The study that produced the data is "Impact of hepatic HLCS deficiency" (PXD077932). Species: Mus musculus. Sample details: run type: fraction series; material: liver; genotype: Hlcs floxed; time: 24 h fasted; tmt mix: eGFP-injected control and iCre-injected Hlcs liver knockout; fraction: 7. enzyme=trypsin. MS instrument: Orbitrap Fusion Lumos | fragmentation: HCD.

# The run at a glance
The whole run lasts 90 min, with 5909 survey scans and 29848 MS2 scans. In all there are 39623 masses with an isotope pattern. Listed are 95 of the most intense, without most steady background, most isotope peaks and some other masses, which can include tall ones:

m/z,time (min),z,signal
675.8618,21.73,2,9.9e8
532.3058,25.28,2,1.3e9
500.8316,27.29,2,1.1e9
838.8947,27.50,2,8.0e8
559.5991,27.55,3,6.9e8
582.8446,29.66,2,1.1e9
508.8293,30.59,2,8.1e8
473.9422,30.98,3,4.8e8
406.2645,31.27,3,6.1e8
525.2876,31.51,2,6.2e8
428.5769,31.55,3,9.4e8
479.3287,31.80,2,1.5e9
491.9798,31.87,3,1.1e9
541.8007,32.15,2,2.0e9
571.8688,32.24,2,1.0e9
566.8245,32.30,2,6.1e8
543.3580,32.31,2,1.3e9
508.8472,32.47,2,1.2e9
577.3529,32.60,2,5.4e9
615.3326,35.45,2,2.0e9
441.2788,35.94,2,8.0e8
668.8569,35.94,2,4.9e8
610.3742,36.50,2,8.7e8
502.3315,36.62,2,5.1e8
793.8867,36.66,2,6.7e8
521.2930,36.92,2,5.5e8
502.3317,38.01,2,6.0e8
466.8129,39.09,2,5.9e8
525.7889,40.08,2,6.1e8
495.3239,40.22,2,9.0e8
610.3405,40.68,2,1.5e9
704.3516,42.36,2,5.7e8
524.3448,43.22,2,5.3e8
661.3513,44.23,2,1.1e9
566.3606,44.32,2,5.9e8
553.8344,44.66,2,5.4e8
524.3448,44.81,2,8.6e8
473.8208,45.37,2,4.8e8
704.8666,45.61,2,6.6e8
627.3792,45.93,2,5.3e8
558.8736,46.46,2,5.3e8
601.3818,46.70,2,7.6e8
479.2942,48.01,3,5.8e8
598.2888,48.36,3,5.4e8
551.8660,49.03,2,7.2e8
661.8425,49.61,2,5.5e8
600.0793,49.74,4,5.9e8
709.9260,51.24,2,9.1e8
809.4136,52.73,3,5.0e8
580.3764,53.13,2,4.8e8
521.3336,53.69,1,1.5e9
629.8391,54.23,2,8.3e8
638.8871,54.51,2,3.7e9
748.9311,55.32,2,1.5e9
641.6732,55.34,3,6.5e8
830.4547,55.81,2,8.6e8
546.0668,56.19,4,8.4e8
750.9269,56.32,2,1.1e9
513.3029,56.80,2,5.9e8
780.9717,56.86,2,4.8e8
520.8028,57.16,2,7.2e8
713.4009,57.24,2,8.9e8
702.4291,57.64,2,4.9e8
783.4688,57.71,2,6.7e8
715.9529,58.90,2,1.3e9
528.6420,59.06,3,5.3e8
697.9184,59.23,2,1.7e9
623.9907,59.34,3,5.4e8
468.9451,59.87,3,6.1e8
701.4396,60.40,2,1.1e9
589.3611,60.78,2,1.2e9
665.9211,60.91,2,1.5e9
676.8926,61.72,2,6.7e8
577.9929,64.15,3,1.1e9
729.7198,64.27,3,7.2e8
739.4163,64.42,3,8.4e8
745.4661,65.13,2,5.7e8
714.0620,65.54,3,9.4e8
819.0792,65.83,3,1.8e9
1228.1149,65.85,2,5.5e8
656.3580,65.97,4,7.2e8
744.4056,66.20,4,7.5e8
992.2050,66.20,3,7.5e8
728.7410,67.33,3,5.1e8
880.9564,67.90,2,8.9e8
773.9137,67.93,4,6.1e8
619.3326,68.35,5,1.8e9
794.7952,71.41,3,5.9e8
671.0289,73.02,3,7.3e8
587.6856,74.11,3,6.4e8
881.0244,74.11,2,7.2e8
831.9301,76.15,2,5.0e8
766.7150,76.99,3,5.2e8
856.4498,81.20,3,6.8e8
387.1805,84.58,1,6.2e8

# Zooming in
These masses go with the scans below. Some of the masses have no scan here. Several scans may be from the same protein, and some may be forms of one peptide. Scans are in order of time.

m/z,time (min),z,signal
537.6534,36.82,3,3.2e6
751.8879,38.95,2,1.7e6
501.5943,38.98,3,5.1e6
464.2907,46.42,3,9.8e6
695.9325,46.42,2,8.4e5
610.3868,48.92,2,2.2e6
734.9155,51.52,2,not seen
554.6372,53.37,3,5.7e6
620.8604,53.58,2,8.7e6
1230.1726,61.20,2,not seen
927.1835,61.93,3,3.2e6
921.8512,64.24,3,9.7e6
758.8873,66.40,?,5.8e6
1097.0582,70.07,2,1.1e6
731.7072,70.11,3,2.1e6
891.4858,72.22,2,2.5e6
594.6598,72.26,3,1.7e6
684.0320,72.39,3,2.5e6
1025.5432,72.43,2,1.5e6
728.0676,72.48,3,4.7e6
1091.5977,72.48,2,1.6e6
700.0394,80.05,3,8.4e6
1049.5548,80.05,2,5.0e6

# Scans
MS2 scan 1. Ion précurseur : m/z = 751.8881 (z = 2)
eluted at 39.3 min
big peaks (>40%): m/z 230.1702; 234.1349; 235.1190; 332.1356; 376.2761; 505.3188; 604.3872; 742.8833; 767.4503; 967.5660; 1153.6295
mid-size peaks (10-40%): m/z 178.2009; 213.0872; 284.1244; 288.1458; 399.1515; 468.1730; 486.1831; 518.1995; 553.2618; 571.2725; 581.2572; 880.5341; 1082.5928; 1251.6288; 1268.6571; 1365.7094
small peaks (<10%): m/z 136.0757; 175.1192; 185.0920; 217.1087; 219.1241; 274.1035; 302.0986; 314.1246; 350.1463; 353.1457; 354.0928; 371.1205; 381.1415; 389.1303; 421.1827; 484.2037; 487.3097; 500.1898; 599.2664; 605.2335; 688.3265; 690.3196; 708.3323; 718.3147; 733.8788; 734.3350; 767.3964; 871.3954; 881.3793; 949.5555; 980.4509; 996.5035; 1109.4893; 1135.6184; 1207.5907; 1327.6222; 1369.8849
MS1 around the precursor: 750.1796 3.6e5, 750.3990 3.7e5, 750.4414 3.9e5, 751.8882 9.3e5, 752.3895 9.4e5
First choice: HPDADSLYVEK[TMT6plex]
Confidence: 99%
Close rivals: none close
Marked peaks: [(136.0757, "imm(Y)"), (185.0920, "int. PD-28"), (213.0872, "int. PD"), (217.1087, "b2-18"), (230.1702, "tag ion"), (235.1190, "b2"), (274.1035, "int. ADS"), (284.1244, "int. PDA"), (302.0986, "int. DAD"), (332.1356, "b3-18"), (350.1463, "b3"), (376.2761, "y1"), (389.1303, "int. DADS"), (399.1515, "int. PDAD"), (421.1827, "b4"), (486.1831, "int. PDADS"), (487.3097, "y2-18"), (505.3188, "y2"), (518.1995, "b5-18"), (599.2664, "int. PDADSL"), (604.3872, "y3"), (605.2335, "b6-18"), (718.3147, "b7-18"), (742.8833, "prec-18^2"), (767.4503, "y4"), (880.5341, "y5"), (881.3793, "b8-18"), (949.5555, "y6-18"), (967.5660, "y6"), (980.4509, "b9-18"), (1082.5928, "y7"), (1109.4893, "b10-18"), (1135.6184, "y8-18"), (1153.6295, "y8"), (1251.6288, "y9-17"), (1268.6571, "y9"), (1365.7094, "y10")]

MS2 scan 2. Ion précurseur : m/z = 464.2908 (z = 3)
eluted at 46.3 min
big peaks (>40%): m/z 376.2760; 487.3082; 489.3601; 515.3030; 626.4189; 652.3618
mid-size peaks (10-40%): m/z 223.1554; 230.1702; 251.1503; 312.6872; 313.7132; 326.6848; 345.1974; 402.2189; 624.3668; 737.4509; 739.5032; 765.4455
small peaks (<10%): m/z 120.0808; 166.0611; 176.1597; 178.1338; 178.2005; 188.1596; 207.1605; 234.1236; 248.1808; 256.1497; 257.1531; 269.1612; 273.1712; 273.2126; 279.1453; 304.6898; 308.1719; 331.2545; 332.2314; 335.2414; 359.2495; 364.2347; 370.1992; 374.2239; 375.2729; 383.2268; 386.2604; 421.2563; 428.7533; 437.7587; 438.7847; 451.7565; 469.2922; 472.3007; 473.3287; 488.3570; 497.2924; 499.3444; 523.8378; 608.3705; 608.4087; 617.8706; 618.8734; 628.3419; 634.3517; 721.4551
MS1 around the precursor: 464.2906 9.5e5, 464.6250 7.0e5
First choice: [TMT6plex]-N[Deamidated]GIHLHLK[TMT6plex]
Confidence: 99%
Close rivals: none close
Marked peaks: [(223.1554, "int. IH-28"), (230.1702, "tag ion"), (251.1503, "int. IH"), (308.1719, "int. GIH"), (313.7132, "y3^2"), (326.6848, "b4^2"), (345.1974, "b1"), (359.2495, "y1-17"), (364.2347, "int. IHL"), (374.2239, "a2"), (376.2760, "y1"), (383.2268, "b5^2"), (402.2189, "b2"), (421.2563, "int. GIHL"), (438.7847, "y5^2"), (451.7565, "b6^2"), (487.3082, "a3"), (489.3601, "y2"), (497.2924, "b3-18"), (515.3030, "b3"), (523.8378, "y7^2"), (608.4087, "y3-18"), (624.3668, "a4"), (626.4189, "y3"), (634.3517, "b4-18"), (652.3618, "b4"), (737.4509, "a5"), (739.5032, "y4"), (765.4455, "b5")]

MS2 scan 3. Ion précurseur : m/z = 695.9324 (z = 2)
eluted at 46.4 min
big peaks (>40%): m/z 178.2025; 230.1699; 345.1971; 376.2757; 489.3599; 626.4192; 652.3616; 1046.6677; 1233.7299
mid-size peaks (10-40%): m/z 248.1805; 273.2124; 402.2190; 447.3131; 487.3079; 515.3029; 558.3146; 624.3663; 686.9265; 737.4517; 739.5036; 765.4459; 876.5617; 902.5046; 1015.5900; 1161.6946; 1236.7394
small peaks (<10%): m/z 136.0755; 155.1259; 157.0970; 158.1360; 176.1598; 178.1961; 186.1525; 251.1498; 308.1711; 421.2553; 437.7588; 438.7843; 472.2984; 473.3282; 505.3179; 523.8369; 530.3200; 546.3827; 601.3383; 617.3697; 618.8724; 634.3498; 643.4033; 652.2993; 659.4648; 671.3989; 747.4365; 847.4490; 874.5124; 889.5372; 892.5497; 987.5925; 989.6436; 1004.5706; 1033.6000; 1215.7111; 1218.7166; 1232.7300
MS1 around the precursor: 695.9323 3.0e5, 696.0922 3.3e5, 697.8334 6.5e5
The same neutral mass as scan 2, at another charge and at about the same time. Recurring here: scan 2's b4, b5, y1, y2, y3, y4, y5^2 and y7^2.
First choice: [TMT6plex]-N[Deamidated]GIHLHLK[TMT6plex]
Confidence: 99%
Close rivals: none close
Marked peaks: [(230.1699, "tag ion"), (251.1498, "int. IH"), (308.1711, "int. GIH"), (345.1971, "b1"), (376.2757, "y1"), (402.2190, "b2"), (421.2553, "int. GIHL"), (438.7843, "y5^2"), (487.3079, "a3"), (489.3599, "y2"), (515.3029, "b3"), (523.8369, "y7^2"), (624.3663, "a4"), (626.4192, "y3"), (634.3498, "b4-18"), (652.3616, "b4"), (686.9265, "prec-18^2"), (737.4517, "a5"), (739.5036, "y4"), (747.4365, "b5-18"), (765.4459, "b5"), (874.5124, "a6"), (876.5617, "y5"), (902.5046, "b6"), (987.5925, "a7"), (989.6436, "y6"), (1015.5900, "b7"), (1046.6677, "y7")]

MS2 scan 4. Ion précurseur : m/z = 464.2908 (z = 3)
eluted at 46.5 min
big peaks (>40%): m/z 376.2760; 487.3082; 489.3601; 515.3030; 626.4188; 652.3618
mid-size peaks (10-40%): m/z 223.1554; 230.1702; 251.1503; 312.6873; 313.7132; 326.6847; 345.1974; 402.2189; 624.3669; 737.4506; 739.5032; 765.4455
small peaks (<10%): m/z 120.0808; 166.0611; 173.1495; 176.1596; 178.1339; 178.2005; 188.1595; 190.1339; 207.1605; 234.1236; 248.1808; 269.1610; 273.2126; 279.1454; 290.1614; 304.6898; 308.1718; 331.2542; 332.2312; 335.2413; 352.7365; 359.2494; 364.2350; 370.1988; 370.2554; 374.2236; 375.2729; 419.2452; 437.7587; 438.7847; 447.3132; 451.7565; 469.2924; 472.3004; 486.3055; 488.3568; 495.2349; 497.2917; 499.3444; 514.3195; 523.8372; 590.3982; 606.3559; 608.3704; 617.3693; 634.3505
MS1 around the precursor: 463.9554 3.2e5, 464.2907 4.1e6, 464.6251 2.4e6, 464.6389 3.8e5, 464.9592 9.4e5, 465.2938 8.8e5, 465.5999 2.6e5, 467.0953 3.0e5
Same precursor as scan 2 and at about the same time. Shared peaks include that scan's b6^2, y1, y2, y3, y3^2, y4, y5^2 and y7^2.
First choice: [TMT6plex]-N[Deamidated]GIHLHLK[TMT6plex]
Confidence: 99%
Close rivals: none close
Marked peaks: [(223.1554, "int. IH-28"), (230.1702, "tag ion"), (251.1503, "int. IH"), (308.1718, "int. GIH"), (313.7132, "y3^2"), (326.6847, "b4^2"), (345.1974, "b1"), (359.2494, "y1-17"), (364.2350, "int. IHL"), (370.2554, "y4^2"), (374.2236, "a2"), (376.2760, "y1"), (402.2189, "b2"), (438.7847, "y5^2"), (451.7565, "b6^2"), (487.3082, "a3"), (489.3601, "y2"), (497.2917, "b3-18"), (515.3030, "b3"), (523.8372, "y7^2"), (624.3669, "a4"), (626.4188, "y3"), (634.3505, "b4-18"), (652.3618, "b4"), (737.4506, "a5"), (739.5032, "y4"), (765.4455, "b5")]

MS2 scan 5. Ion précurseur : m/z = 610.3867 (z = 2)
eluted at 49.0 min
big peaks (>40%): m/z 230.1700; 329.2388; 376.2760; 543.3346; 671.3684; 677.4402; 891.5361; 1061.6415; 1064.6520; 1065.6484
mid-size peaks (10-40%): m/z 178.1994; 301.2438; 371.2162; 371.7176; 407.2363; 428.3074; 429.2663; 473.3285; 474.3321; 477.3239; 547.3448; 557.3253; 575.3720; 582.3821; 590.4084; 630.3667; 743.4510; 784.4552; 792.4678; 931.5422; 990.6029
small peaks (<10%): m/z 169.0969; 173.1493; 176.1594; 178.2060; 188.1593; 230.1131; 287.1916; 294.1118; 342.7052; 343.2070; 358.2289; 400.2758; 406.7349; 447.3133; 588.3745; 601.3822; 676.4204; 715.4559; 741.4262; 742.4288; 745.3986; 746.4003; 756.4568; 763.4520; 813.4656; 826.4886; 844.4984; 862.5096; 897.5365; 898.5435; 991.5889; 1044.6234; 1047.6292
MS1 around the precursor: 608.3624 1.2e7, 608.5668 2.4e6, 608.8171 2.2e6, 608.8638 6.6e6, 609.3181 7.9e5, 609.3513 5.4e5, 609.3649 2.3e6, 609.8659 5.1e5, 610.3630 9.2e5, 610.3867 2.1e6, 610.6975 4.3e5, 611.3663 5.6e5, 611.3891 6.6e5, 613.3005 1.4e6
First choice: [TMT6plex]-VVDSLTK[TMT6plex]
Confidence: 99%
Close rivals: none close
Marked peaks: [(230.1700, "tag ion"), (301.2438, "a1"), (329.2388, "b1"), (376.2760, "y1"), (428.3074, "b2"), (477.3239, "y2"), (543.3346, "b3"), (590.4084, "y3"), (601.3822, "prec-18^2"), (630.3667, "b4"), (677.4402, "y4"), (715.4559, "a5"), (743.4510, "b5"), (792.4678, "y5"), (826.4886, "b6-18"), (844.4984, "b6"), (891.5361, "y6")]

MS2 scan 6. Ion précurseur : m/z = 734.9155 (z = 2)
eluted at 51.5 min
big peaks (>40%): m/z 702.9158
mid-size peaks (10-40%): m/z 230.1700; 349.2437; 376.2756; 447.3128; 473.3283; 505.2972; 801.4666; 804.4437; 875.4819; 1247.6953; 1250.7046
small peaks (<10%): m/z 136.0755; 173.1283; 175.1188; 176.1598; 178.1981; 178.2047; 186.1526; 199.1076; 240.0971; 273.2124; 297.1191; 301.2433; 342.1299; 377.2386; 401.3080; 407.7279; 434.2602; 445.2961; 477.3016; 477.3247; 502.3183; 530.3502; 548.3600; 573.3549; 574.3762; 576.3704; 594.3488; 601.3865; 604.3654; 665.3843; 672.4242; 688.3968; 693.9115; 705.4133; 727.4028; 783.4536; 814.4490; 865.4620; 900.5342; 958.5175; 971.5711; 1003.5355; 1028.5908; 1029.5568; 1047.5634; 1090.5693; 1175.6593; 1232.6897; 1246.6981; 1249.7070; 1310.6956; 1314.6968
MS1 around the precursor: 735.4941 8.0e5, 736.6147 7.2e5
First choice: [TMT6plex]-FGAVEAAM[Oxidation]AK[TMT6plex]
Confidence: 99%
Close rivals: none close
Marked peaks: [(230.1700, "tag ion"), (349.2437, "a1"), (376.2756, "y1"), (377.2386, "b1"), (434.2602, "b2"), (447.3128, "y2"), (477.3016, "a3"), (505.2972, "b3"), (530.3502, "y3-64"), (576.3704, "a4"), (594.3488, "y3"), (601.3865, "y4-64"), (604.3654, "b4"), (665.3843, "y4"), (672.4242, "y5-64"), (702.9158, "prec-64^2"), (801.4666, "y6-64"), (804.4437, "b6"), (865.4620, "y6"), (875.4819, "b7"), (900.5342, "y7-64"), (958.5175, "b8-64"), (971.5711, "y8-64"), (1028.5908, "y9-64"), (1029.5568, "b9-64")]

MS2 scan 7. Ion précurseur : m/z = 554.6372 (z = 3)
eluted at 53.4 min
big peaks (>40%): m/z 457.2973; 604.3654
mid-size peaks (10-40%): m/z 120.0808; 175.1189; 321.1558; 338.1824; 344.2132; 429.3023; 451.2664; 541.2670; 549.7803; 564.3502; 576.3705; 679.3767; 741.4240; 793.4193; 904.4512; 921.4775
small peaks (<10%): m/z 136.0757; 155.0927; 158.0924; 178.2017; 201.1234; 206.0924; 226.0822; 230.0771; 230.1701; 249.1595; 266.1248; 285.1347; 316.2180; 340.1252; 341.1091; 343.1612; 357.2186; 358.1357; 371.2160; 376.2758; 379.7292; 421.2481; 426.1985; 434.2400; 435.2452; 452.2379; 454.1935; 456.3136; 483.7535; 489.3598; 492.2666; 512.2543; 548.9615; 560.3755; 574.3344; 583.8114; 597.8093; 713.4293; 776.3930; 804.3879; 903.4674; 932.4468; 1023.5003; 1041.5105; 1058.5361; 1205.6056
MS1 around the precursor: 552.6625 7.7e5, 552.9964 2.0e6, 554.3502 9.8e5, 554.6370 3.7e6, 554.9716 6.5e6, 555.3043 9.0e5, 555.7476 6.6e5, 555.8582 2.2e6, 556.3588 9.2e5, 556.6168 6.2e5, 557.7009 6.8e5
First choice: [TMT6plex]-NIFHQNDIIYR
Confidence: 99%
Close rivals: none close
Marked peaks: [(120.0808, "imm(F)"), (136.0757, "imm(Y)"), (158.0924, "y1-17"), (175.1189, "y1"), (230.0771, "int. ND"), (230.1701, "tag ion"), (266.1248, "int. HQ"), (285.1347, "int. FH"), (316.2180, "a1"), (321.1558, "y2-17"), (338.1824, "y2"), (343.1612, "int. NDI"), (344.2132, "b1"), (358.1357, "int. QND"), (371.2160, "b4^2"), (429.3023, "a2"), (434.2400, "y3-17"), (435.2452, "b5^2"), (451.2664, "y3"), (452.2379, "y7-18^2"), (457.2973, "b2"), (483.7535, "b6-17^2"), (492.2666, "b6^2"), (541.2670, "b7-17^2"), (548.9615, "prec-17^3"), (549.7803, "b7^2"), (564.3502, "y4"), (576.3705, "a3"), (597.8093, "b8-17^2"), (604.3654, "b3"), (679.3767, "y5"), (713.4293, "a4"), (741.4240, "b4"), (776.3930, "y6-17"), (793.4193, "y6"), (903.4674, "y7-18"), (904.4512, "y7-17"), (921.4775, "y7"), (1041.5105, "y8-17"), (1058.5361, "y8"), (1205.6056, "y9")]

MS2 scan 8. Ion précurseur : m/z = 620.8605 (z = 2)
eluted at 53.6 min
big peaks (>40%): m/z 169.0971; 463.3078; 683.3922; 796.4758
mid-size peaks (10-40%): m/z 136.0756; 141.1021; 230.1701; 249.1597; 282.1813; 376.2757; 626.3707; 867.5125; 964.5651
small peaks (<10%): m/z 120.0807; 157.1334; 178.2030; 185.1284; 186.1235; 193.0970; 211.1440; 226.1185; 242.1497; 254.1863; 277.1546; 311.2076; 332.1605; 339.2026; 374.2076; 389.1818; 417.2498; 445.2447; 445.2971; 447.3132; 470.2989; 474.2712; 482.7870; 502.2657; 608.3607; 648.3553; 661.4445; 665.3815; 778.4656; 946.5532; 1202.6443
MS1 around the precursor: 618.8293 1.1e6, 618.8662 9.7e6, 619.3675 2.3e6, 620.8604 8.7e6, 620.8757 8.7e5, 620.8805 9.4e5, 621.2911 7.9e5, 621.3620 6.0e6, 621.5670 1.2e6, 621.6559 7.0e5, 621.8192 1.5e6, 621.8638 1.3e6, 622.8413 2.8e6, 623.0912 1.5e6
First choice: YLPALGYSK[TMT6plex]
Confidence: 99%
Close rivals: none close
Marked peaks: [(136.0756, "imm(Y)"), (141.1021, "int. PA-28"), (157.1334, "int. AL-28"), (169.0971, "int. PA"), (185.1284, "int. AL"), (211.1440, "int. LP"), (230.1701, "tag ion"), (242.1497, "int. ALG"), (249.1597, "a2"), (277.1546, "b2"), (282.1813, "int. LPA"), (339.2026, "int. PALG"), (374.2076, "b3"), (376.2757, "y1"), (417.2498, "a4"), (445.2447, "b4"), (445.2971, "y2-18"), (463.3078, "y2"), (474.2712, "y7-17^2"), (482.7870, "y7^2"), (502.2657, "int. PALGY"), (608.3607, "y3-18"), (626.3707, "y3"), (665.3815, "y4-18"), (683.3922, "y4"), (778.4656, "y5-18"), (796.4758, "y5"), (867.5125, "y6"), (946.5532, "y7-18"), (964.5651, "y7")]

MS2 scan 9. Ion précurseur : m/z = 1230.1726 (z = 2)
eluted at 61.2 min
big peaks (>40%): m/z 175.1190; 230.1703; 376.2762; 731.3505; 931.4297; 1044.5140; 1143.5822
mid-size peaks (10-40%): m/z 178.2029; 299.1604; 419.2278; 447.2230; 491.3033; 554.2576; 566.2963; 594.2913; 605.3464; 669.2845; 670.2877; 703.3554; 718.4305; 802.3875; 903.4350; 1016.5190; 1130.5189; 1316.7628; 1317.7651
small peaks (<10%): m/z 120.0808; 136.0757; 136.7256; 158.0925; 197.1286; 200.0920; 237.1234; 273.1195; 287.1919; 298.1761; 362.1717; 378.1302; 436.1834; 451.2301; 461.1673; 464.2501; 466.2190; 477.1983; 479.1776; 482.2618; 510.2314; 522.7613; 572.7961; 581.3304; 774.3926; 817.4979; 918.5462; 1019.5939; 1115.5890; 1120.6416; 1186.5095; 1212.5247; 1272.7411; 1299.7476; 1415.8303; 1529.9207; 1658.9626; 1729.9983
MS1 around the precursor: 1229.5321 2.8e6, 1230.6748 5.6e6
First choice: [TMT6plex]-GC[Carbamidomethyl]FHAEIVPVTTTVLNDK[TMT6plex]
Confidence: 99%
Close rivals: none close
Marked peaks: [(120.0808, "imm(F)"), (197.1286, "int. VP"), (230.1703, "tag ion"), (287.1919, "b1"), (298.1761, "int. PVT"), (376.2762, "y1"), (419.2278, "a2"), (447.2230, "b2"), (451.2301, "int. HAEI"), (491.3033, "y2"), (566.2963, "a3"), (594.2913, "b3"), (605.3464, "y3"), (703.3554, "a4"), (718.4305, "y4"), (731.3505, "b4"), (774.3926, "a5"), (802.3875, "b5"), (817.4979, "y5"), (903.4350, "a6"), (918.5462, "y6"), (931.4297, "b6"), (1016.5190, "a7"), (1019.5939, "y7"), (1044.5140, "b7"), (1115.5890, "a8"), (1120.6416, "y8"), (1143.5822, "b8"), (1299.7476, "y10-17"), (1316.7628, "y10"), (1317.7651, "y10 iso1"), (1415.8303, "y11")]

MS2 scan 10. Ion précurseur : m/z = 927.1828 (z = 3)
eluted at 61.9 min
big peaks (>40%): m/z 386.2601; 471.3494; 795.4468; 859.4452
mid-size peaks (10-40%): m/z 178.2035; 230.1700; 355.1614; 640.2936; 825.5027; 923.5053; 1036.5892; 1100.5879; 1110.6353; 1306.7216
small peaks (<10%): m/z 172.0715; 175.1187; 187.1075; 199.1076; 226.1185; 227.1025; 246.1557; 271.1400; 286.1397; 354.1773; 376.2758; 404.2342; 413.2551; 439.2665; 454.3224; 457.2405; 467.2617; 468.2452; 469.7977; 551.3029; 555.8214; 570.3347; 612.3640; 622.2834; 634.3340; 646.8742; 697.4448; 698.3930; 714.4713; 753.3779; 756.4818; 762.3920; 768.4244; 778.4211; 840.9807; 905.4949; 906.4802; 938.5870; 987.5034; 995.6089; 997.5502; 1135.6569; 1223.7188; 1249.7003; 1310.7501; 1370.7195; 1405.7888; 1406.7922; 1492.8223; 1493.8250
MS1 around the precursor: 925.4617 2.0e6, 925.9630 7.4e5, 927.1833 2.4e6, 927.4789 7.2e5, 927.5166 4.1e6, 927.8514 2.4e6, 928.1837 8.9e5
First choice: LK[TMT6plex]PEQLGDISVGNVLQPGAGAIM[Oxidation]AR
Confidence: 99%
Close rivals: none close
Marked peaks: [(175.1187, "y1"), (226.1185, "int. PGA"), (230.1700, "tag ion"), (246.1557, "y2"), (271.1400, "int. VGN"), (286.1397, "int. LGD"), (354.1773, "int. QPGA"), (355.1614, "int. PEQ"), (413.2551, "b5^2"), (454.3224, "b2-17"), (467.2617, "int. PGAGAI"), (468.2452, "int. PEQL"), (469.7977, "b6^2"), (471.3494, "b2"), (555.8214, "b8^2"), (570.3347, "y6-64"), (612.3640, "b9^2"), (634.3340, "y6"), (640.2936, "int. PEQLGD"), (646.8742, "b10-18^2"), (697.4448, "b4"), (698.3930, "y8-64"), (762.3920, "y8"), (795.4468, "y9-64"), (825.5027, "b5"), (859.4452, "y9"), (923.5053, "y10-64"), (938.5870, "b6"), (987.5034, "y10"), (995.6089, "b7"), (1036.5892, "y11-64"), (1100.5879, "y11"), (1110.6353, "b8"), (1135.6569, "y12-64"), (1223.7188, "b9"), (1249.7003, "y13-64"), (1306.7216, "y14-64"), (1310.7501, "b10"), (1370.7195, "y14"), (1405.7888, "y15-64"), (1406.7922, "y15-64 iso1"), (1492.8223, "y16-64"), (1493.8250, "y16-64 iso1")]

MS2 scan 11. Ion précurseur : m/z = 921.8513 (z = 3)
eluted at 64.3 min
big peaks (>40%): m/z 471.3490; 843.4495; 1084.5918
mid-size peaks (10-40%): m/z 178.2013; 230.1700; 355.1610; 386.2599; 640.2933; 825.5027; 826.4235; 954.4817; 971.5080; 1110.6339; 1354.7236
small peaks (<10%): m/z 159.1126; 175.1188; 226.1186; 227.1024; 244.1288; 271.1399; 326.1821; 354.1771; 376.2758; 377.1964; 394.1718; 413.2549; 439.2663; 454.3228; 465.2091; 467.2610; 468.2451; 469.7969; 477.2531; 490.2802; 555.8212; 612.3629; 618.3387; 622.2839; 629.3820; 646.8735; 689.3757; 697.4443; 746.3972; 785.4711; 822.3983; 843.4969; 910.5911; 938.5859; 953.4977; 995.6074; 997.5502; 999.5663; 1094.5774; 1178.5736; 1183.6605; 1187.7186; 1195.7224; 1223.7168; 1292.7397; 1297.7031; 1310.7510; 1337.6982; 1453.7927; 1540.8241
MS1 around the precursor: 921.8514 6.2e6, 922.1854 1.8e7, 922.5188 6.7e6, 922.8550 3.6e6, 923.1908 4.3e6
Relative to scan 10, this peptide measures about 15.99 Da lighter. Shared peaks include that scan's b6^2, b7, b8, b8^2, b9, b9^2, b10 and y1. Moved by the same mass: scan 10's y6 to 618.3387, y8 to 746.3972, y9 to 843.4495, y10 to 971.5080, y11 to 1084.5918.
First choice: LK[TMT6plex]PEQLGDISVGNVLQPGAGAIMAR
Confidence: 99%
Close rivals: none close
Marked peaks: [(175.1188, "y1"), (226.1186, "int. QP"), (227.1024, "int. PE"), (230.1700, "tag ion"), (244.1288, "int. SVG"), (271.1399, "int. VGN"), (354.1771, "int. QPGA"), (355.1610, "int. PEQ"), (377.1964, "y3"), (413.2549, "b5^2"), (454.3228, "b2-17"), (467.2610, "int. PGAGAI"), (468.2451, "int. PEQL"), (469.7969, "b6^2"), (471.3490, "b2"), (490.2802, "y4"), (555.8212, "b8^2"), (612.3629, "b9^2"), (618.3387, "y6"), (640.2933, "int. PEQLGD"), (646.8735, "b10-18^2"), (689.3757, "y7"), (697.4443, "b4"), (746.3972, "y8"), (825.5027, "b5"), (826.4235, "y9-17"), (843.4495, "y9"), (910.5911, "a6"), (938.5859, "b6"), (954.4817, "y10-17"), (971.5080, "y10"), (995.6074, "b7"), (1084.5918, "y11"), (1110.6339, "b8"), (1183.6605, "y12"), (1195.7224, "a9"), (1223.7168, "b9"), (1292.7397, "b10-18"), (1297.7031, "y13"), (1310.7510, "b10"), (1337.6982, "y14-17"), (1354.7236, "y14"), (1453.7927, "y15"), (1540.8241, "y16")]

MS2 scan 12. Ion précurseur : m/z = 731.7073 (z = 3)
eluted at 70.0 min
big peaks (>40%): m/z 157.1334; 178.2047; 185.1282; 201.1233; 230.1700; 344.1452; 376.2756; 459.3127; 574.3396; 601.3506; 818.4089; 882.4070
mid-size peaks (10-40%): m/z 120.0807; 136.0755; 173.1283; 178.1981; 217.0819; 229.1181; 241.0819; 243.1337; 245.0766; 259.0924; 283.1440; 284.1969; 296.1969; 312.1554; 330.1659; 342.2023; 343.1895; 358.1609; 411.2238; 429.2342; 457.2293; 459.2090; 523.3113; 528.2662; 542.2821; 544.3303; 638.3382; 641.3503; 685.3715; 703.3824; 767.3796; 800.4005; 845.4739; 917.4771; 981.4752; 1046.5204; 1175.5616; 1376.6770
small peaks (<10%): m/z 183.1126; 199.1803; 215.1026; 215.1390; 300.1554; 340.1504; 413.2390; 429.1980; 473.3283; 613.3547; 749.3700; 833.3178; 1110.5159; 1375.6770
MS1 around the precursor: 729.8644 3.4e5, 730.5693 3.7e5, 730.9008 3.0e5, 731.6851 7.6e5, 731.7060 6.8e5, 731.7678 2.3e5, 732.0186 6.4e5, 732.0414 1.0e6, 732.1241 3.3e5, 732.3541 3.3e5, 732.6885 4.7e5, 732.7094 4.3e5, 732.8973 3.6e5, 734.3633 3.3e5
First choice: ALVEDIISLEEVDEDM[Oxidation]K[TMT6plex]
Confidence: 99%
Close rivals: none close
Marked peaks: [(157.1334, "a2"), (185.1282, "b2"), (230.1700, "tag ion"), (284.1969, "b3"), (312.1554, "int. SLE-18"), (330.1659, "int. SLE"), (340.1504, "int. EDI-18"), (342.2023, "int. LVE"), (344.1452, "int. VED"), (358.1609, "int. EDI"), (376.2756, "y1"), (413.2390, "b4"), (429.2342, "int. DIIS"), (457.2293, "int. LVED"), (459.2090, "int. SLEE"), (459.3127, "y2-64"), (523.3113, "y2"), (528.2662, "b5"), (574.3396, "y3-64"), (613.3547, "a6"), (638.3382, "y3"), (641.3503, "b6"), (703.3824, "y4-64"), (749.3700, "y4-18"), (767.3796, "y4"), (818.4089, "y5-64"), (882.4070, "y5"), (917.4771, "y6-64"), (981.4752, "y6"), (1046.5204, "y7-64"), (1110.5159, "y7"), (1175.5616, "y8-64"), (1375.6770, "y10-64"), (1376.6770, "y10-64 iso1")]

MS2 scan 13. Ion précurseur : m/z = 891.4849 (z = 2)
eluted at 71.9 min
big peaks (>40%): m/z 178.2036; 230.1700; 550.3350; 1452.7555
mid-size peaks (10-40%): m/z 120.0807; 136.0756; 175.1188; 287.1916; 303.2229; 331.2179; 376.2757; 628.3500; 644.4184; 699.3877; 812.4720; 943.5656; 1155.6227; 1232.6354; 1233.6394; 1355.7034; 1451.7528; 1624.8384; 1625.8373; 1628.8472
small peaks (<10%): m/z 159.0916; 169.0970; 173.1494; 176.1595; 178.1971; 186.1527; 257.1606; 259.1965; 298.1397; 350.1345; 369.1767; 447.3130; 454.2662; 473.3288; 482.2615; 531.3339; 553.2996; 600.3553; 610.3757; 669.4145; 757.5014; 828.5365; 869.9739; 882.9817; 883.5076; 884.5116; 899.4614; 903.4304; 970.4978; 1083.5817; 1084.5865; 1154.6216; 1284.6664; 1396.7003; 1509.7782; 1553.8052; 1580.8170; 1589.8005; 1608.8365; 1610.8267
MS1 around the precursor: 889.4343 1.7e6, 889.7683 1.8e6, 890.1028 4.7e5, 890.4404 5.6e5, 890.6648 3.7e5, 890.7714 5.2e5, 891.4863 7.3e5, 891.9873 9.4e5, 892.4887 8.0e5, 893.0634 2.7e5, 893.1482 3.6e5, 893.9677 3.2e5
First choice: [TMT6plex]-TPAEALASFDYIVR
Confidence: 99%
Close rivals: none close
Marked peaks: [(120.0807, "imm(F)"), (136.0756, "imm(Y)"), (175.1188, "y1"), (230.1700, "tag ion"), (257.1606, "y2-17"), (298.1397, "int. PAE"), (303.2229, "a1"), (331.2179, "b1"), (350.1345, "int. SFD"), (369.1767, "int. PAEA"), (482.2615, "int. PAEAL"), (550.3350, "y4"), (553.2996, "int. PAEALA"), (600.3553, "a4"), (628.3500, "b4"), (699.3877, "b5"), (812.4720, "b6"), (883.5076, "b7"), (899.4614, "y7"), (970.4978, "y8"), (1083.5817, "y9"), (1154.6216, "y10"), (1232.6354, "b10"), (1451.7528, "y13")]

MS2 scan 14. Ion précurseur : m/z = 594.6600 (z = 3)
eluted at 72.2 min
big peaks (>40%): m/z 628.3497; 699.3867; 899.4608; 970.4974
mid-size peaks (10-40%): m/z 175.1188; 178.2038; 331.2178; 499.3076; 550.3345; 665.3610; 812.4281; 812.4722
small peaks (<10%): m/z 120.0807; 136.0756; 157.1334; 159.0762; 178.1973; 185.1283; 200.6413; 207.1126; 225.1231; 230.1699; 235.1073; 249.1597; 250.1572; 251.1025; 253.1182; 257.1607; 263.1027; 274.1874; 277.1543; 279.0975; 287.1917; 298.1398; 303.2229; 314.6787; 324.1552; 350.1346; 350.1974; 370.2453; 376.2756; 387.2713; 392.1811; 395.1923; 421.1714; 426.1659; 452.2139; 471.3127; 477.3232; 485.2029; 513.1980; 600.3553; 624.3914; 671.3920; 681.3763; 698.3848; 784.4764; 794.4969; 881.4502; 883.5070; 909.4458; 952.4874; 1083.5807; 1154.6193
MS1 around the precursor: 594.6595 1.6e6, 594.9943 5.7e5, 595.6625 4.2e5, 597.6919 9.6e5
The same neutral mass as scan 13, in a different charge state and at about the same time. The peaks in common include that scan's b6, b7, y1, y4, y7, y8, y9 and y10.
First choice: [TMT6plex]-TPAEALASFDYIVR
Confidence: 99%
Close rivals: none close
Marked peaks: [(120.0807, "imm(F)"), (136.0756, "imm(Y)"), (157.1334, "int. AL-28"), (159.0762, "int. AS"), (175.1188, "y1"), (185.1283, "int. AL"), (207.1126, "int. SF-28"), (230.1699, "tag ion"), (235.1073, "int. SF"), (249.1597, "int. YI-28"), (251.1025, "int. DY-28"), (257.1607, "y2-17"), (263.1027, "int. FD"), (274.1874, "y2"), (277.1543, "int. YI"), (279.0975, "int. DY"), (298.1398, "int. PAE"), (303.2229, "a1"), (331.2178, "b1"), (350.1346, "int. SFD"), (370.2453, "y3-17"), (387.2713, "y3"), (392.1811, "int. DYI"), (421.1714, "int. ASFD"), (426.1659, "int. FDY"), (471.3127, "a3"), (499.3076, "b3"), (513.1980, "int. SFDY"), (550.3345, "y4"), (600.3553, "a4"), (628.3497, "b4"), (665.3610, "y5"), (671.3920, "a5"), (681.3763, "b5-18"), (699.3867, "b5"), (784.4764, "a6"), (812.4281, "y6"), (812.4722, "b6"), (881.4502, "y7-18"), (883.5070, "b7"), (899.4608, "y7"), (952.4874, "y8-18"), (970.4974, "y8"), (1083.5807, "y9"), (1154.6193, "y10")]

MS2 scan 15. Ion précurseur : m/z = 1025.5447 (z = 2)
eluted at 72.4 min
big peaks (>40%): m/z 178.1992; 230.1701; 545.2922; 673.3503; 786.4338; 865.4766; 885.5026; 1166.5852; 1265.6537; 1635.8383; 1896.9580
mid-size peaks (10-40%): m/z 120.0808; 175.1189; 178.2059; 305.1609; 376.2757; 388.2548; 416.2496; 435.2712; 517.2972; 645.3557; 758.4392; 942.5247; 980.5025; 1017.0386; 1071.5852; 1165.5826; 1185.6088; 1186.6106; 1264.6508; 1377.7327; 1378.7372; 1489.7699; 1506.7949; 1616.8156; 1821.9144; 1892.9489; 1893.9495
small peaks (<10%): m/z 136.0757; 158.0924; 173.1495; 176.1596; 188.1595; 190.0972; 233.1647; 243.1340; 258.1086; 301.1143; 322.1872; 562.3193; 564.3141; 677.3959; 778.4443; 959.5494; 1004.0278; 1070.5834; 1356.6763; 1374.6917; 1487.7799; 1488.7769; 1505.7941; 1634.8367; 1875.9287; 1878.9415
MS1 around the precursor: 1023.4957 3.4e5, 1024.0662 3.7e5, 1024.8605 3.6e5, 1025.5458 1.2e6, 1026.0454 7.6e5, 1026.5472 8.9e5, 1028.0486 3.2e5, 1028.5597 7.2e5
First choice: [TMT6plex]-WEQIVGQDSTLEIFR
Confidence: 99%
Close rivals: none close
Marked peaks: [(120.0808, "imm(F)"), (158.0924, "y1-17"), (175.1189, "y1"), (230.1701, "tag ion"), (243.1340, "int. LE"), (258.1086, "int. EQ"), (301.1143, "int. GQD"), (305.1609, "y2-17"), (322.1872, "y2"), (388.2548, "a1"), (416.2496, "b1"), (435.2712, "y3"), (517.2972, "a2"), (545.2922, "b2"), (564.3141, "y4"), (645.3557, "a3"), (673.3503, "b3"), (677.3959, "y5"), (758.4392, "a4"), (778.4443, "y6"), (786.4338, "b4"), (865.4766, "y7"), (885.5026, "b5"), (942.5247, "b6"), (980.5025, "y8"), (1017.0386, "prec-17^2"), (1070.5834, "b7"), (1071.5852, "b7 iso1"), (1165.5826, "y10"), (1166.5852, "y10 iso1"), (1185.6088, "b8"), (1186.6106, "b8 iso1"), (1264.6508, "y11"), (1377.7327, "y12"), (1487.7799, "y13-18"), (1488.7769, "y13-17"), (1489.7699, "y13-17 iso1"), (1505.7941, "y13"), (1616.8156, "y14-18"), (1634.8367, "y14")]

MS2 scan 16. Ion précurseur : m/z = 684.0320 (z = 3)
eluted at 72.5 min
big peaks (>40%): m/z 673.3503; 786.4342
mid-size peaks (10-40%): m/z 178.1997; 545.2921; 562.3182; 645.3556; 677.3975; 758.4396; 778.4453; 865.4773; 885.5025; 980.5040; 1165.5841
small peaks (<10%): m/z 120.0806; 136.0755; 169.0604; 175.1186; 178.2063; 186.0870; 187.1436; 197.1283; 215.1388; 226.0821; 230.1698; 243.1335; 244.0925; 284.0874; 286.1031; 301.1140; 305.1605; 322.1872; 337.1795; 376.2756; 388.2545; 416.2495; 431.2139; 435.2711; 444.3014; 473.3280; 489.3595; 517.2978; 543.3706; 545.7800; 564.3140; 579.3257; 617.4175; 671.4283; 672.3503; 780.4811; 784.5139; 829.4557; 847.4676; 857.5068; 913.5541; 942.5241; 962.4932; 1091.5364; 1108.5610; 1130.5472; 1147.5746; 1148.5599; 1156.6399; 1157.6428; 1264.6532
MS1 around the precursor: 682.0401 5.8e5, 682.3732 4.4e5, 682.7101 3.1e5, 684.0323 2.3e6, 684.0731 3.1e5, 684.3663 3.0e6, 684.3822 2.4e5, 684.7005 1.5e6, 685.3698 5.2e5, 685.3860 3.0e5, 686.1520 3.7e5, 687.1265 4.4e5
The same neutral mass as scan 15, at another charge and at about the same time. Recurring here: scan 15's y3, y4, y5, y6, y7, y8, y10 and y11.
First choice: [TMT6plex]-WEQIVGQDSTLEIFR
Confidence: 99%
Close rivals: none close
Marked peaks: [(120.0806, "imm(F)"), (175.1186, "y1"), (186.0870, "int. GQ"), (187.1436, "int. TL-28"), (197.1283, "int. TL-18"), (215.1388, "int. TL"), (230.1698, "tag ion"), (243.1335, "int. LE"), (244.0925, "int. QD"), (301.1140, "int. GQD"), (305.1605, "y2-17"), (322.1872, "y2"), (388.2545, "a1"), (416.2495, "b1"), (431.2139, "int. STLE"), (435.2711, "y3"), (517.2978, "a2"), (545.2921, "b2"), (545.7800, "y9-18^2"), (564.3140, "y4"), (645.3556, "a3"), (673.3503, "b3"), (677.3975, "y5"), (758.4396, "a4"), (778.4453, "y6"), (786.4342, "b4"), (847.4676, "y7-18"), (857.5068, "a5"), (865.4773, "y7"), (885.5025, "b5"), (942.5241, "b6"), (962.4932, "y8-18"), (980.5040, "y8"), (1091.5364, "y9-17"), (1108.5610, "y9"), (1147.5746, "y10-18"), (1148.5599, "y10-17"), (1165.5841, "y10"), (1264.6532, "y11")]

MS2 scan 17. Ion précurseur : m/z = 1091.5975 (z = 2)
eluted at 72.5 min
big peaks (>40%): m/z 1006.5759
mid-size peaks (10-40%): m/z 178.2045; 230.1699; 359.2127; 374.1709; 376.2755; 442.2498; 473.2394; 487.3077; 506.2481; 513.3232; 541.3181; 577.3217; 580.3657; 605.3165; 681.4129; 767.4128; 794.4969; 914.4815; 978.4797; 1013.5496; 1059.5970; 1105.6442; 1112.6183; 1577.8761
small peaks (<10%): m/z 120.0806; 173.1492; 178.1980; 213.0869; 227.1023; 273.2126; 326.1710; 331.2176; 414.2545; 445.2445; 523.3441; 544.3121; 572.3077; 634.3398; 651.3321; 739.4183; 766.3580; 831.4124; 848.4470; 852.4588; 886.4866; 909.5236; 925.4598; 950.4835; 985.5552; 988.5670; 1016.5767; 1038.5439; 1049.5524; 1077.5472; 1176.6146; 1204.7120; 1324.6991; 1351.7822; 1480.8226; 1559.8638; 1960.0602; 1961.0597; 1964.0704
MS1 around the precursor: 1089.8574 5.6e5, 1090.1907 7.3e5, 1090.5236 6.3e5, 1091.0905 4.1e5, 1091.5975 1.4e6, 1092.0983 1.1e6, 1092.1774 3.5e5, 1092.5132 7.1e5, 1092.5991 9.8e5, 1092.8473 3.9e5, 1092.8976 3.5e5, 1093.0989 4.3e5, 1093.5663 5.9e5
First choice: [TMT6plex]-EM[Oxidation]VPEFVVPDLTGFK[TMT6plex]
Confidence: 99%
Close rivals: none close
Marked peaks: [(120.0806, "imm(F)"), (213.0869, "int. PD"), (227.1023, "int. PE"), (230.1699, "tag ion"), (326.1710, "int. VPE"), (331.2176, "a1"), (359.2127, "b1"), (374.1709, "int. PEF"), (376.2755, "y1"), (442.2498, "b2-64"), (473.2394, "int. VPEF"), (506.2481, "b2"), (523.3441, "y2"), (541.3181, "b3-64"), (572.3077, "int. PEFVV"), (577.3217, "a3"), (580.3657, "y3"), (605.3165, "b3"), (681.4129, "y4"), (767.4128, "b5-64"), (794.4969, "y5"), (831.4124, "b5"), (909.5236, "y6"), (914.4815, "b6-64"), (978.4797, "b6"), (988.5670, "y7-18"), (1006.5759, "y7"), (1013.5496, "b7-64"), (1049.5524, "a7"), (1059.5970, "prec-64^2"), (1077.5472, "b7"), (1105.6442, "y8"), (1112.6183, "b8-64"), (1176.6146, "b8"), (1204.7120, "y9"), (1324.6991, "b10-64"), (1351.7822, "y10"), (1480.8226, "y11"), (1559.8638, "y12-18"), (1577.8761, "y12")]
Probable second peptide in the scan: [TMT6plex]-ATDFFGGIFM[Oxidation]NNTTDVEM[Oxidation]AAIDC[Carbamidomethyl]DK[TMT6plex] [z=3] - y3 651.3321, y4 766.3580, b7 925.4598, y6 950.4835, b8 1038.5439

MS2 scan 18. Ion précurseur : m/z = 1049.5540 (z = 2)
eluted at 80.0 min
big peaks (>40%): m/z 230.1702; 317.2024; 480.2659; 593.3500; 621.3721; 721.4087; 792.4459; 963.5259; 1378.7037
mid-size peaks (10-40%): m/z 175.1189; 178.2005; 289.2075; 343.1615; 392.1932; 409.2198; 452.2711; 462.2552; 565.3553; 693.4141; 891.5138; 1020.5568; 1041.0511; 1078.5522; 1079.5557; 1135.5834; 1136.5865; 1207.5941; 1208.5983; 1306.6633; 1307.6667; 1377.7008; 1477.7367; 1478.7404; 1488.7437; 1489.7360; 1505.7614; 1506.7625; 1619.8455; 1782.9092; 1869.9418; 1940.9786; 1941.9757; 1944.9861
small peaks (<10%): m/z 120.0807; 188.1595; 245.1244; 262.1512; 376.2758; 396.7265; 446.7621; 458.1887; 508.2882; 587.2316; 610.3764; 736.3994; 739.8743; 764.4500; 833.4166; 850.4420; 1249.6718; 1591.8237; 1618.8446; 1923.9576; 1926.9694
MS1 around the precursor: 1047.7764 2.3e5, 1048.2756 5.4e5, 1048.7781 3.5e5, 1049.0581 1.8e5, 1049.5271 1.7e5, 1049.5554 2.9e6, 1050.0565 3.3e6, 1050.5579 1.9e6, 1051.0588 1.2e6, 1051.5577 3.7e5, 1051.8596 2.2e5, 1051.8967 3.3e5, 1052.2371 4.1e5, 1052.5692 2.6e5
First choice: [TMT6plex]-SYIQAVEDLNDLVFSR
Confidence: 99%
Close rivals: none close
Marked peaks: [(120.0807, "imm(F)"), (175.1189, "y1"), (230.1702, "tag ion"), (245.1244, "y2-17"), (262.1512, "y2"), (289.2075, "a1"), (317.2024, "b1"), (343.1615, "int. DLN"), (392.1932, "y3-17"), (409.2198, "y3"), (452.2711, "a2"), (458.1887, "int. DLND"), (462.2552, "b2-18"), (480.2659, "b2"), (508.2882, "y4"), (565.3553, "a3"), (593.3500, "b3"), (621.3721, "y5"), (693.4141, "a4"), (721.4087, "b4"), (736.3994, "y6"), (764.4500, "a5"), (792.4459, "b5"), (833.4166, "y7-17"), (850.4420, "y7"), (891.5138, "b6"), (963.5259, "y8"), (1020.5568, "b7"), (1041.0511, "prec-17^2"), (1078.5522, "y9"), (1079.5557, "y9 iso1"), (1135.5834, "b8"), (1136.5865, "b8 iso1"), (1207.5941, "y10"), (1208.5983, "y10 iso1"), (1306.6633, "y11"), (1377.7008, "y12"), (1477.7367, "b11"), (1488.7437, "y13-17"), (1489.7360, "y13-17 iso1"), (1505.7614, "y13"), (1618.8446, "y14")]

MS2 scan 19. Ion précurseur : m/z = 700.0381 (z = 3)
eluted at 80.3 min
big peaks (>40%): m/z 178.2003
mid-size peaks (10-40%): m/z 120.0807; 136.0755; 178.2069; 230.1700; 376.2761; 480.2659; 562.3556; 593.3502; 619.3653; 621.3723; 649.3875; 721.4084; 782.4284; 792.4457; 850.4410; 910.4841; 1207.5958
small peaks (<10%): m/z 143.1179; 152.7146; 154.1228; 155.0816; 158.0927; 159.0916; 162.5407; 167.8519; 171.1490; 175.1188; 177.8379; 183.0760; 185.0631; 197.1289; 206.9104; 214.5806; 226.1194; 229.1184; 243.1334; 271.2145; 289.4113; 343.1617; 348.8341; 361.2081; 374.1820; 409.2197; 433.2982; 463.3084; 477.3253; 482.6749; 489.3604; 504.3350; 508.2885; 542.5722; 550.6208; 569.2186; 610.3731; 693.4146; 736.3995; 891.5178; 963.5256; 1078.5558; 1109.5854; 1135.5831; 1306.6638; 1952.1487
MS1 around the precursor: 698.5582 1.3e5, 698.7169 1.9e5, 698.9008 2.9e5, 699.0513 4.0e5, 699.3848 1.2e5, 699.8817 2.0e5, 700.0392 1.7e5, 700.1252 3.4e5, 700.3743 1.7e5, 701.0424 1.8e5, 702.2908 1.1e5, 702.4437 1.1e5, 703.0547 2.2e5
Same neutral mass as scan 18, at another charge and at about the same time. Shared peaks include that scan's y4, y5, y6, y7, y8, y9, y10 and y11.
First choice: [TMT6plex]-SYIQAVEDLNDLVFSR
Confidence: 99%
Close rivals: none close
Marked peaks: [(120.0807, "imm(F)"), (136.0755, "imm(Y)"), (158.0927, "y1-17"), (175.1188, "y1"), (230.1700, "tag ion"), (343.1617, "int. DLN"), (409.2197, "y3"), (480.2659, "b2"), (508.2885, "y4"), (593.3502, "b3"), (621.3723, "y5"), (693.4146, "a4"), (721.4084, "b4"), (736.3995, "y6"), (792.4457, "b5"), (850.4410, "y7"), (891.5178, "b6"), (963.5256, "y8"), (1078.5558, "y9"), (1135.5831, "b8"), (1207.5958, "y10"), (1306.6638, "y11")]

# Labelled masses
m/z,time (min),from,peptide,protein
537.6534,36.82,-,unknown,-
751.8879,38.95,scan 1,HPDADSLYVEK[TMT6plex],Yars1
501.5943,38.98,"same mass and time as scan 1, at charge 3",HPDADSLYVEK[TMT6plex],Yars1
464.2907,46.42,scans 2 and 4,[TMT6plex]-N[Deamidated]GIHLHLK[TMT6plex],Cyp4a12a (or a close relative)
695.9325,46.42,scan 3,[TMT6plex]-N[Deamidated]GIHLHLK[TMT6plex],Cyp4a12a (or a close relative)
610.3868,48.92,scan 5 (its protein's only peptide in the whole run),[TMT6plex]-VVDSLTK[TMT6plex],Nt5dc1 (rests on one peptide)
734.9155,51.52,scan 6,[TMT6plex]-FGAVEAAM[Oxidation]AK[TMT6plex],Ptges2
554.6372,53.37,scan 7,[TMT6plex]-NIFHQNDIIYR,Cyp4a12a (or a close relative)
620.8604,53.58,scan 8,YLPALGYSK[TMT6plex],Yars1
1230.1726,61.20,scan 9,[TMT6plex]-GC[Carbamidomethyl]FHAEIVPVTTTVLNDK[TMT6plex],Acaa1b
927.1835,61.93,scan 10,LK[TMT6plex]PEQLGDISVGNVLQPGAGAIM[Oxidation]AR,Acaa1b
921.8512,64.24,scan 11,LK[TMT6plex]PEQLGDISVGNVLQPGAGAIMAR,Acaa1b
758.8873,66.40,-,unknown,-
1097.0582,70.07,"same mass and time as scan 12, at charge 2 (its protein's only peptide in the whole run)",ALVEDIISLEEVDEDM[Oxidation]K[TMT6plex],Mrrf (rests on one peptide)
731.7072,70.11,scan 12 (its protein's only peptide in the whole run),ALVEDIISLEEVDEDM[Oxidation]K[TMT6plex],Mrrf (rests on one peptide)
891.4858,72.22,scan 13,[TMT6plex]-TPAEALASFDYIVR,Ptges2
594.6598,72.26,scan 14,[TMT6plex]-TPAEALASFDYIVR,Ptges2
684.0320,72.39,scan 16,[TMT6plex]-WEQIVGQDSTLEIFR,Cyp4a12a
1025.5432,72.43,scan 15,[TMT6plex]-WEQIVGQDSTLEIFR,Cyp4a12a
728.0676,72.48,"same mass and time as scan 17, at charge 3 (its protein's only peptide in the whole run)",[TMT6plex]-EM[Oxidation]VPEFVVPDLTGFK[TMT6plex],Mrpl41 (rests on one peptide)
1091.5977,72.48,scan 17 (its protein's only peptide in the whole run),[TMT6plex]-EM[Oxidation]VPEFVVPDLTGFK[TMT6plex],Mrpl41 (rests on one peptide)
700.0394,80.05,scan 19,[TMT6plex]-SYIQAVEDLNDLVFSR,Cyp4a12a
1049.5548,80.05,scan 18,[TMT6plex]-SYIQAVEDLNDLVFSR,Cyp4a12a

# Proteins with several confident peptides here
- Scans 1 and 8: 2 peptides of Tyrosine--tRNA ligase, cytoplasmic (Yars1, Q91WQ3). These scans cover residues 198-206 and 381-391 of its 528 residues.
- Scans 2, 3, 4, 7, 15, 16, 18 and 19: 4 peptides of Cytochrome P450 4A12A (Cyp4a12a, Q91WL5). These scans cover residues 171-185, 214-229, 232-242 and 498-505 of its 508 residues. 2 of the peptides could also come from a close relative.
- Scans 6, 13 and 14: 2 peptides of Prostaglandin E synthase 2 (Ptges2, Q8BWM0). These scans cover residues 252-265 and 269-278 of its 384 residues.
- Scans 9, 10 and 11: 2 peptides of 3-ketoacyl-CoA thiolase B, peroxisomal (Acaa1b, Q8VCH0). These scans cover residues 78-102 and 217-234 of its 424 residues.